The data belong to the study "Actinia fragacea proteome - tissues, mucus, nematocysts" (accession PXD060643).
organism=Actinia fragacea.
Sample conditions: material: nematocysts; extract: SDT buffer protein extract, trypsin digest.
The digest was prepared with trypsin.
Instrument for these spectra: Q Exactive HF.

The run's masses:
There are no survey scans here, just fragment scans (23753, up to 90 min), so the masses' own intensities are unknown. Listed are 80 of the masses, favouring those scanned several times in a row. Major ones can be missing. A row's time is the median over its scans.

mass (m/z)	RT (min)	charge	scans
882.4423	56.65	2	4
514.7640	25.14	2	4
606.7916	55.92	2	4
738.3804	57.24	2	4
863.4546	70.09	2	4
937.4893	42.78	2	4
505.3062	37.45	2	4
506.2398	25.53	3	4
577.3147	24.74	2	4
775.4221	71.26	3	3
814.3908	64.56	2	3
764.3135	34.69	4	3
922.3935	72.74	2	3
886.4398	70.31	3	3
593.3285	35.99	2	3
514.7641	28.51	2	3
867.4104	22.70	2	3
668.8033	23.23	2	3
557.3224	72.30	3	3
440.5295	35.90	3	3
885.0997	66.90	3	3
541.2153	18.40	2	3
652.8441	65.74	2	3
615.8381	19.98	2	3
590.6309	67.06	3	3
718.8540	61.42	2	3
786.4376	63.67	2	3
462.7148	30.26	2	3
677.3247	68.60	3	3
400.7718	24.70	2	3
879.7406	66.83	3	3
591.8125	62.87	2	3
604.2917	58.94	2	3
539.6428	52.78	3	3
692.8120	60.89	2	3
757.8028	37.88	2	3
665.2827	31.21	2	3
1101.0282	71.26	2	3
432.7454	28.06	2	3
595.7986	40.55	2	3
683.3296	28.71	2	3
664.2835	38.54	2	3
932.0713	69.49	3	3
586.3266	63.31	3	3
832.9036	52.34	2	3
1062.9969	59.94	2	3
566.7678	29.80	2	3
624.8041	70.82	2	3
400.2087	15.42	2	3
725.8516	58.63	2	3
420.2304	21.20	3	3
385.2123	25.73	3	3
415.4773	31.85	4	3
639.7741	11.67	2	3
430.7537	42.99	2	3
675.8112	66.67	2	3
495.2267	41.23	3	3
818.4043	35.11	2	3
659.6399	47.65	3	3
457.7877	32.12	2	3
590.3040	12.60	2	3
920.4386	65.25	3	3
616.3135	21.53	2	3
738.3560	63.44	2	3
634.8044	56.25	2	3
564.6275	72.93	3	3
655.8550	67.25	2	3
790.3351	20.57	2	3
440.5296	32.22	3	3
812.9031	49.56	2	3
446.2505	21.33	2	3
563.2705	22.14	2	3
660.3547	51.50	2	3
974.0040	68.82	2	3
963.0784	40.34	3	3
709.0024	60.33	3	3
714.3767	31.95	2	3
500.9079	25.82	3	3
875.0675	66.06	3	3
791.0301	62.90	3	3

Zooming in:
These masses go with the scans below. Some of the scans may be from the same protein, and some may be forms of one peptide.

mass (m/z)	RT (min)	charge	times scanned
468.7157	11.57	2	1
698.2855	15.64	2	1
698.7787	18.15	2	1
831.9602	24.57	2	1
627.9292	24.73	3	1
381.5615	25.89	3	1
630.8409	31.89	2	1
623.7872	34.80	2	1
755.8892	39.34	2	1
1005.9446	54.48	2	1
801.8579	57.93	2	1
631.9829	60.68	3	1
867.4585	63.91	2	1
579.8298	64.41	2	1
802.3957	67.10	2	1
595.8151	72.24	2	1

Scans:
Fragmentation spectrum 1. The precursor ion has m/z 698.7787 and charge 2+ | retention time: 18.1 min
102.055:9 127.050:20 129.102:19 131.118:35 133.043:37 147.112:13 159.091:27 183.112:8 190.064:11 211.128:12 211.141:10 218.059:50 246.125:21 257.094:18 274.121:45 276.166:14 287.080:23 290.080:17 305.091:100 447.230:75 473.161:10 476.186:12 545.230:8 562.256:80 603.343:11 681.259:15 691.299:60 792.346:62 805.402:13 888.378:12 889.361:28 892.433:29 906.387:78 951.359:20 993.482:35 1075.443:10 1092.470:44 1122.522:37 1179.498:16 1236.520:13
Peaks accounted for: 102.055 [E immonium], 133.043 [a1], 159.091 [W immonium], 190.064 [a2], 218.059 [b2], 276.166 [y2], 287.080 [b3-H2O], 305.091 [b3], 447.230 [y4], 473.161 [b4-H2O], 545.230 [y5-NH3], 562.256 [y5], 691.299 [y6], 792.346 [y7], 888.378 [y8-H2O], 889.361 [y8-NH3], 906.387 [y8], 1075.443 [y9-NH3], 1092.470 [y9], 1179.498 [y10], 1236.520 [y11]
What it could be:
1. C[Carbamidomethyl]GSWNTEN[Deamidated]GNTR [near certain, 98%]

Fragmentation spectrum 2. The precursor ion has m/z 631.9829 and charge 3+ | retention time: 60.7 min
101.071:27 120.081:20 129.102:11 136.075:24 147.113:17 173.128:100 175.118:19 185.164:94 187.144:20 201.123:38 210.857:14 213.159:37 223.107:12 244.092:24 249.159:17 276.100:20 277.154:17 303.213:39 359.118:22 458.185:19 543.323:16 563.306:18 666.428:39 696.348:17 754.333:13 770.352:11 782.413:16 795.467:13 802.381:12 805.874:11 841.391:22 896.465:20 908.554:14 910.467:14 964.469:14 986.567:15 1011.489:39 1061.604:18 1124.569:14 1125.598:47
Peaks accounted for: 120.081 [F immonium], 175.118 [y1], 185.164 [a2], 213.159 [b2], 244.092 [int(ADG)], 303.213 [y2], 696.348 [y5], 770.352 [y13 2+], 805.874 [y14 2+], 841.391 [y15 2+], 896.465 [y7], 1011.489 [y8], 1124.569 [y9]
What it could be:
1. LVAADGNEIDSLFMDKR [near certain, 99%]

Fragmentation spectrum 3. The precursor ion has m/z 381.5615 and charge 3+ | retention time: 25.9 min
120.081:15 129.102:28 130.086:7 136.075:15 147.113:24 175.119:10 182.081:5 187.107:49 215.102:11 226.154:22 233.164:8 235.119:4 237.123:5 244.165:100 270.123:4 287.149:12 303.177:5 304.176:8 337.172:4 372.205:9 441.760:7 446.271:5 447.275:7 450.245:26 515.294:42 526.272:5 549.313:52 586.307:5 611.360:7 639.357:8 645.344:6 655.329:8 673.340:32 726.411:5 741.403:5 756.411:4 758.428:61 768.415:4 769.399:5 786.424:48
Peaks accounted for: 120.081 [F immonium], 129.102 [y1-H2O], 130.086 [y1-NH3], 147.113 [y1], 226.154 [y2-H2O], 233.164 [a2], 244.165 [y2], 441.760 [y8 2+], 515.294 [y9 2+], 726.411 [y7], 758.428 [a7], 768.415 [b7-H2O], 769.399 [b7-NH3], 786.424 [b7]
What it could be:
1. IFRPGQSIPK [near certain, 99%]

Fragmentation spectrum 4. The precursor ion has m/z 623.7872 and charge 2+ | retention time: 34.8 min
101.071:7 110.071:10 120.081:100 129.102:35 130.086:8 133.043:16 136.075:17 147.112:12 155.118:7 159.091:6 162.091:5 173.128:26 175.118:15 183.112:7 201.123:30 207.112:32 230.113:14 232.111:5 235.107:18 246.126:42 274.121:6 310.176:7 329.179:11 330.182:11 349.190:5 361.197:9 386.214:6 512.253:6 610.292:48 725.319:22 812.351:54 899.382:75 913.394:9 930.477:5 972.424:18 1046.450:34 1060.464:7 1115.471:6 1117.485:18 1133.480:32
Peaks accounted for: 120.081 [F immonium], 136.075 [Y immonium], 173.128 [a2], 175.118 [y1], 183.112 [b2-H2O], 201.123 [b2], 207.112 [int(SF-CO)], 235.107 [int(SF)], 330.182 [b3-H2O], 610.292 [y5], 725.319 [y6], 812.351 [y7], 899.382 [y8], 1046.450 [y9], 1115.471 [y10-H2O], 1133.480 [y10]
What it could be:
1. LSFSSDGTNYR [near certain, 99%]

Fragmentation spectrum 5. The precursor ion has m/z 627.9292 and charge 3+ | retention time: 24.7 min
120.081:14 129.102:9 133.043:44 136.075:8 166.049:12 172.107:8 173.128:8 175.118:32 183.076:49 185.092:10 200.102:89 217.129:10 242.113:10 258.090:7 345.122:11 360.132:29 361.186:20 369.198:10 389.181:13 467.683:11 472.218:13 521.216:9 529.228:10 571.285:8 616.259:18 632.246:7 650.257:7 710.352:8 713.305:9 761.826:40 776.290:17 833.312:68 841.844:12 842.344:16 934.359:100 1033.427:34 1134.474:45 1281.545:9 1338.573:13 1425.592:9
Peaks accounted for: 120.081 [F immonium], 133.043 [C(cam) immonium], 172.107 [a2], 175.118 [y1], 183.076 [b2-NH3], 185.092 [int(PS)], 200.102 [b2], 242.113 [int(PSG)], 258.090 [int(C[Carbamidomethyl]P)], 345.122 [int(C[Carbamidomethyl]PS)], 360.132 [b3], 369.198 [y3], 389.181 [int(PSGF)], 467.683 [y8 2+], 529.228 [y4], 616.259 [y5], 713.305 [y13 2+], 761.826 [y14 2+], 776.290 [y6], 833.312 [y7], 841.844 [y15 2+], 842.344 [y15 2+ isotope], 934.359 [y8], 1033.427 [y9], 1134.474 [y10], 1281.545 [y11], 1338.573 [y12], 1425.592 [y13]
What it could be:
1. AQC[Carbamidomethyl]PSGFTVTGC[Carbamidomethyl]SC[Carbamidomethyl]GHR [near certain, 99%]

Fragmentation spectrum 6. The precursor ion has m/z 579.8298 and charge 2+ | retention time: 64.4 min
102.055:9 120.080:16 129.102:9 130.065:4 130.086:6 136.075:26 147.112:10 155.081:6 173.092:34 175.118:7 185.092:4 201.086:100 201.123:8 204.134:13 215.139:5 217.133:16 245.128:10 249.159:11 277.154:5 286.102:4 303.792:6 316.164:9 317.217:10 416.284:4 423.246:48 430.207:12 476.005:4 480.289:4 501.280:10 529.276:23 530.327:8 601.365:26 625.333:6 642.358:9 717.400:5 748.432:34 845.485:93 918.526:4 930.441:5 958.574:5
Peaks accounted for: 102.055 [E immonium], 120.080 [F immonium], 129.102 [y1-H2O], 130.086 [y1-NH3], 147.112 [y1], 173.092 [a2], 201.086 [b2], 204.134 [y2], 217.133 [int(PF-CO)], 245.128 [int(PF)], 316.164 [int(PFA)], 317.217 [y3], 416.284 [y4], 423.246 [y8 2+], 430.207 [int(PFAN)], 529.276 [int(PFANV)], 530.327 [y5], 601.365 [y6], 642.358 [int(PFANVL)], 748.432 [y7], 845.485 [y8], 958.574 [y9]
What it could be:
1. AEIPFANVLGK [near certain, 99%]

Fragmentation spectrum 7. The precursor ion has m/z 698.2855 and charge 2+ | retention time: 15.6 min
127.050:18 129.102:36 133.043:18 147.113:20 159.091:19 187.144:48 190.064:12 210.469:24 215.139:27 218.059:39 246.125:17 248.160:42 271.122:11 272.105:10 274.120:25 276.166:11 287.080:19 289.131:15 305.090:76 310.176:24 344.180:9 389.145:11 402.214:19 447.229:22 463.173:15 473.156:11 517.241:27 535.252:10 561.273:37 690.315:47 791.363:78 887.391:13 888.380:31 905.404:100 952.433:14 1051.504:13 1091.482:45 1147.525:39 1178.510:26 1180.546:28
Against scan 1, the neutral mass is about 0.99 Da lighter. Recurring here: scan 1's b2, b3, y2 and y4. Moved by the same mass: scan 1's y5 to 561.273, y6 to 690.315, y7 to 791.363, y8 to 905.404, y9 to 1091.482.
Peaks accounted for: 133.043 [a1], 159.091 [W immonium], 190.064 [a2], 218.059 [b2], 246.125 [int(SW-CO)], 274.120 [int(SW)], 276.166 [y2], 287.080 [b3-H2O], 305.090 [b3], 447.229 [y4], 473.156 [b4-H2O], 561.273 [y5], 690.315 [y6], 791.363 [y7], 887.391 [y8-H2O], 888.380 [y8-NH3], 905.404 [y8], 1091.482 [y9], 1178.510 [y10]
What it could be:
1. C[Carbamidomethyl]GSWNTENGNTR [very likely, 90%]

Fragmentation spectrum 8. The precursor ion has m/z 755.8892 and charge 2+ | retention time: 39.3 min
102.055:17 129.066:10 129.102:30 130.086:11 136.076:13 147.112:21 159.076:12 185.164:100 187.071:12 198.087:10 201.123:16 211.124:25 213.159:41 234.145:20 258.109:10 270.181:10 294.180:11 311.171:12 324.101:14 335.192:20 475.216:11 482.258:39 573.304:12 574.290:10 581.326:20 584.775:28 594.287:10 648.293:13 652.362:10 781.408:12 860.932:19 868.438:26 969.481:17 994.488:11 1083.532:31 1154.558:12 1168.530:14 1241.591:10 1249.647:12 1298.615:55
Peaks accounted for: no assignments
What it could be: no peptide assigned

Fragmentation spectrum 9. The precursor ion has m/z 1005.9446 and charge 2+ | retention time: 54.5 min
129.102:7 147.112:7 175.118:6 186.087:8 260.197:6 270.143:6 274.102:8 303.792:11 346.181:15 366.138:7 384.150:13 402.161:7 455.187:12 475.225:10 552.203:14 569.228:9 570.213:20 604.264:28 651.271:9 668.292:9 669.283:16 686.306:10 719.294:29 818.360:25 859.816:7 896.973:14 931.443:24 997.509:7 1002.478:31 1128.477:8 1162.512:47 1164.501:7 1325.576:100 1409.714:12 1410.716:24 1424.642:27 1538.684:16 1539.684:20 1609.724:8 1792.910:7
Peaks accounted for: 175.118 [y1], 186.087 [b3], 274.102 [int(GTD)], 346.181 [y3], 384.150 [b5-H2O], 402.161 [b5], 455.187 [b6-H2O], 475.225 [y4], 569.228 [b7-H2O], 570.213 [b7-NH3], 604.264 [y5], 668.292 [b8-H2O], 669.283 [b8-NH3], 686.306 [b8], 719.294 [y6], 818.360 [y7], 931.443 [y8], 1002.478 [y9], 1162.512 [y10], 1325.576 [y11], 1424.642 [y12], 1538.684 [y13], 1539.684 [y13 isotope], 1609.724 [y14]
What it could be:
1. GAGTDANVYC[Carbamidomethyl]ALVDEEGNR [near certain, 99%]

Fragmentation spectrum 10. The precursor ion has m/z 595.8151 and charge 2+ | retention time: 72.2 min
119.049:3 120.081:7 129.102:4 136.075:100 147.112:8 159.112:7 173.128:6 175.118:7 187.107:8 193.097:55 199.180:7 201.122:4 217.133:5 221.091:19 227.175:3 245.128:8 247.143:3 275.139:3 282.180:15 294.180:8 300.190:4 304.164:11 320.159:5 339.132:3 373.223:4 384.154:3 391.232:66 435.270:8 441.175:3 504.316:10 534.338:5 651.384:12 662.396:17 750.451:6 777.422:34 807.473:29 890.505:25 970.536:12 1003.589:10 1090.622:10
Peaks accounted for: 120.081 [F immonium], 129.102 [y1-H2O], 136.075 [Y immonium], 147.112 [y1], 193.097 [a2], 217.133 [int(PF-CO)], 221.091 [b2], 245.128 [int(PF)], 247.143 [int(VF)], 294.180 [y2], 304.164 [int(GVF)], 320.159 [int(YGV)], 373.223 [y3-H2O], 384.154 [b3], 391.232 [y3], 441.175 [b4], 504.316 [y4], 651.384 [y5], 750.451 [y6], 807.473 [y7], 970.536 [y8]
What it could be:
1. GYYGVFLPFK [near certain, 99%]

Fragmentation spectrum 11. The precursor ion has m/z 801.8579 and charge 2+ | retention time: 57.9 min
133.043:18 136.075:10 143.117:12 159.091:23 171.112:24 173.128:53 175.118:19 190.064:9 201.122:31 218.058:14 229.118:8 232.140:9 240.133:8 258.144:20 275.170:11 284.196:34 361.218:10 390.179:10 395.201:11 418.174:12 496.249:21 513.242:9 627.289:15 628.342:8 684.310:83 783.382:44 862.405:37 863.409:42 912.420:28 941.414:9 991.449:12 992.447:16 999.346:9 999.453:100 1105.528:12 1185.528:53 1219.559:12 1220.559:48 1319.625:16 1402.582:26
Peaks accounted for: 133.043 [C(cam) immonium], 136.075 [Y immonium], 143.117 [int(LG-CO)], 159.091 [W immonium], 171.112 [int(LG)], 173.128 [a2], 175.118 [y1], 190.064 [int(GC[Carbamidomethyl]-CO)], 201.122 [b2], 218.058 [int(GC[Carbamidomethyl])], 229.118 [int(EV)], 232.140 [y2], 240.133 [b3-H2O], 258.144 [b3], 390.179 [a4], 395.201 [y3], 418.174 [b4], 496.249 [y4], 627.289 [y5], 684.310 [y6], 783.382 [y7], 912.420 [y8], 999.453 [y9], 1185.528 [y10], 1402.582 [y12]
What it could be:
1. SLGC[Carbamidomethyl]WSEVGMTYGR [near certain, 99%]

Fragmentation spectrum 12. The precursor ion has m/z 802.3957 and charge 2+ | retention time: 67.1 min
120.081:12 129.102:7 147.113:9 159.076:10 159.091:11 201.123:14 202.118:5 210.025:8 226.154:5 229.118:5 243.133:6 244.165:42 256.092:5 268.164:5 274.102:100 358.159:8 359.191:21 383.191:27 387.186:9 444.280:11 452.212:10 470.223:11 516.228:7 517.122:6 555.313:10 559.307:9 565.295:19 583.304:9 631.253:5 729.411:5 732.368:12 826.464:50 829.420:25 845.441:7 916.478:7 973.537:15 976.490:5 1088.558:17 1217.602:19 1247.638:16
Peaks accounted for: 120.081 [F immonium], 129.102 [y1-H2O], 147.113 [y1], 159.076 [b2], 201.123 [int(SI)], 226.154 [y2-H2O], 229.118 [int(DI)], 243.133 [int(IE)], 244.165 [y2], 256.092 [b3-H2O], 268.164 [int(PGL)], 274.102 [b3], 358.159 [int(DIE)], 359.191 [a4], 383.191 [int(PGLD)], 387.186 [b4], 444.280 [y4], 470.223 [int(PGLDS)], 516.228 [b5], 559.307 [y5], 583.304 [int(PGLDSI)], 631.253 [b6], 729.411 [y7], 826.464 [y8], 973.537 [y9], 1088.558 [y10], 1217.602 [y11]
What it could be:
1. TGDIEDFPGLDSIPK [near certain, 99%]

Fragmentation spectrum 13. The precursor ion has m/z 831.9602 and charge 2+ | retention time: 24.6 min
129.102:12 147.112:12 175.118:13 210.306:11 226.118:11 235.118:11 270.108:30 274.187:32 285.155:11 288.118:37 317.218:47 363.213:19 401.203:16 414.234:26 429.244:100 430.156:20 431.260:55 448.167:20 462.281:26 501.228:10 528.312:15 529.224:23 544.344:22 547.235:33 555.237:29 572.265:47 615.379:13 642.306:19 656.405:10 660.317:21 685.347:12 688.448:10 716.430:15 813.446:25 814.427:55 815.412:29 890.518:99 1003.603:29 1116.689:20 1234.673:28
Peaks accounted for: 129.102 [y1-H2O], 147.112 [y1], 226.118 [int(PQ)], 235.118 [int(PH)], 363.213 [int(PHK)], 429.244 [y4], 430.156 [b5-H2O], 448.167 [b5], 462.281 [int(PHKV)], 528.312 [y5], 529.224 [b6-H2O], 547.235 [b6], 642.306 [b7-H2O], 656.405 [y6], 660.317 [b7], 890.518 [y8], 1003.603 [y9], 1116.689 [y10], 1234.673 [b12]
What it could be:
1. SGTSDVILPHKVPQGK [long shot, 35%]
2. SGTSDIVLPHKVPQGK [long shot, 5%]
Two adjacent residues could be the other way round.

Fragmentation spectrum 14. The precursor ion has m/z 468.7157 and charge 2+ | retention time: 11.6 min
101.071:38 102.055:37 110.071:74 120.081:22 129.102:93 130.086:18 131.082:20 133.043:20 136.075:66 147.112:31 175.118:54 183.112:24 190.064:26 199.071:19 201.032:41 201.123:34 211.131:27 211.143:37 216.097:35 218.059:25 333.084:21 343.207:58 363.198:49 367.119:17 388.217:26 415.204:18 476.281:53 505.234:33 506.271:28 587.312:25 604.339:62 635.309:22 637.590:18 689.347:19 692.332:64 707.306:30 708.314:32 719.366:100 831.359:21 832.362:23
Peaks accounted for: 101.071 [Q immonium], 133.043 [C(cam) immonium], 175.118 [y1], 190.064 [a2], 218.059 [b2], 333.084 [b3], 363.198 [y3], 476.281 [y4], 587.312 [y5-NH3], 604.339 [y5], 719.366 [y6]
What it could be:
1. GC[Carbamidomethyl]DQLSTR [near certain, 99%]

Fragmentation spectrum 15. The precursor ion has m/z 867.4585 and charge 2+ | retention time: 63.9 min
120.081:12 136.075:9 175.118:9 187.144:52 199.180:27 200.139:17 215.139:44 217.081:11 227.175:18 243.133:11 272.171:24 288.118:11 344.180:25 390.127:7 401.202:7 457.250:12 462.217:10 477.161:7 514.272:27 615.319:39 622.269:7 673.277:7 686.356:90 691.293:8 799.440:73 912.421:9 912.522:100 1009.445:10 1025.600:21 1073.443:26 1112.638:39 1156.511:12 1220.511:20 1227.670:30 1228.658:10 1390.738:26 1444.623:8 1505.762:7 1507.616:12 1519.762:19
Peaks accounted for: 136.075 [Y immonium], 175.118 [y1], 187.144 [a2], 199.180 [int(IL-CO)], 215.139 [b2], 227.175 [int(IL)], 243.133 [int(LE)], 272.171 [y2], 344.180 [b3], 457.250 [y4], 514.272 [y5], 615.319 [y6], 622.269 [b5], 686.356 [y7], 691.293 [b6-H2O], 799.440 [y8], 912.522 [y9], 1025.600 [y10], 1112.638 [y11], 1227.670 [y12], 1390.738 [y13], 1519.762 [y14]
What it could be:
1. TLEYDSILIATGGQPR [near certain, 99%]

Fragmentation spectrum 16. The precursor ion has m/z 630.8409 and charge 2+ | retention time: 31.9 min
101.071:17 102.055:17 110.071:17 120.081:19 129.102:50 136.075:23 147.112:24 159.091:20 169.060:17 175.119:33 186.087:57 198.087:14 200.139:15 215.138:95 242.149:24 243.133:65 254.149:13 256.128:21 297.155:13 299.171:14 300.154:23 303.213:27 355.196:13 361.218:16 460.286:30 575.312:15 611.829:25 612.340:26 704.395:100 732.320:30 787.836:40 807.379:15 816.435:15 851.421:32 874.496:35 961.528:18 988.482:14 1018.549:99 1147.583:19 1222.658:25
Peaks accounted for: 102.055 [E immonium], 129.102 [y1-H2O], 147.112 [y1], 215.138 [a2], 243.133 [b2], 300.154 [b3], 704.395 [y7], 874.496 [y9], 961.528 [y10], 1018.549 [y11], 1147.583 [y12]
What it could be:
1. LEGSGIGSSNVIK [near certain, 99%]

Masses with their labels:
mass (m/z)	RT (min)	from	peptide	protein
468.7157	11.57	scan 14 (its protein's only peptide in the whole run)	GC[Carbamidomethyl]DQLSTR	Uncharacterized protein LOC116308751 (A0A6P8JBS4) (rests on one peptide)
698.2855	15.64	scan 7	C[Carbamidomethyl]GSWNTENGNTR	Collagen alpha-1(XIII) chain-like (A0A6P8IWS6)
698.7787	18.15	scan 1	C[Carbamidomethyl]GSWNTEN[Deamidated]GNTR	Collagen alpha-1(XIII) chain-like (A0A6P8IWS6)
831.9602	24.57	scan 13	SGTSDVILPHKVPQGK (only a guess)	-
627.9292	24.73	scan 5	AQC[Carbamidomethyl]PSGFTVTGC[Carbamidomethyl]SC[Carbamidomethyl]GHR	Collagen alpha-1(XIII) chain-like (A0A6P8IWS6)
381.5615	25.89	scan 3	IFRPGQSIPK	Collagen alpha-1(XIII) chain-like (A0A6P8IWS6)
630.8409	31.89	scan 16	LEGSGIGSSNVIK	glutamine--fructose-6-phosphate transaminase (isomerizing) (A0A6P8IAX9)
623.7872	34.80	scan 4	LSFSSDGTNYR	Metalloendopeptidase (A0A6P8IRY5)
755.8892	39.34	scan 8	unknown	-
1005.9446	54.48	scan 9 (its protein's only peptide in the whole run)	GAGTDANVYC[Carbamidomethyl]ALVDEEGNR	Arachidonate 5-lipoxygenase-like (A0A6P8HNF4) (rests on one peptide)
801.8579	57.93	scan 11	SLGC[Carbamidomethyl]WSEVGMTYGR	Metalloendopeptidase (A0A6P8IRY5)
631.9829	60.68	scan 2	LVAADGNEIDSLFMDKR	Phosphatidylserine lipase ABHD16A-like (A0A6P8HU10)
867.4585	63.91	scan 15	TLEYDSILIATGGQPR	Apoptosis-inducing factor 3-like isoform X1 (A0A6P8J092)
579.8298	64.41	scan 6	AEIPFANVLGK	Apoptosis-inducing factor 3-like isoform X1 (A0A6P8J092)
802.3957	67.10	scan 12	TGDIEDFPGLDSIPK	Apoptosis-inducing factor 3-like isoform X1 (A0A6P8J092)
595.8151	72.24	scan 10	GYYGVFLPFK	Collagen alpha-1(XIII) chain-like (A0A6P8IWS6)

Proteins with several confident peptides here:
- Scans 1, 3, 5, 7 and 10: 4 peptides of Collagen alpha-1(XIII) chain-like (LOC116304835, A0A6P8IWS6, Actinia tenebrosa). These scans cover residues 85-104 and 208-236 of its 252 residues.
- Scans 4 and 11: 2 peptides of Metalloendopeptidase (LOC116303691, A0A6P8IRY5, Actinia tenebrosa). These scans cover residues 128-141 and 526-536 of its 590 residues.
- Scans 6, 12 and 15: 3 peptides of Apoptosis-inducing factor 3-like isoform X1 (LOC116307225, A0A6P8J092, Actinia tenebrosa). These scans cover residues 141-155, 287-302 and 364-374 of its 593 residues.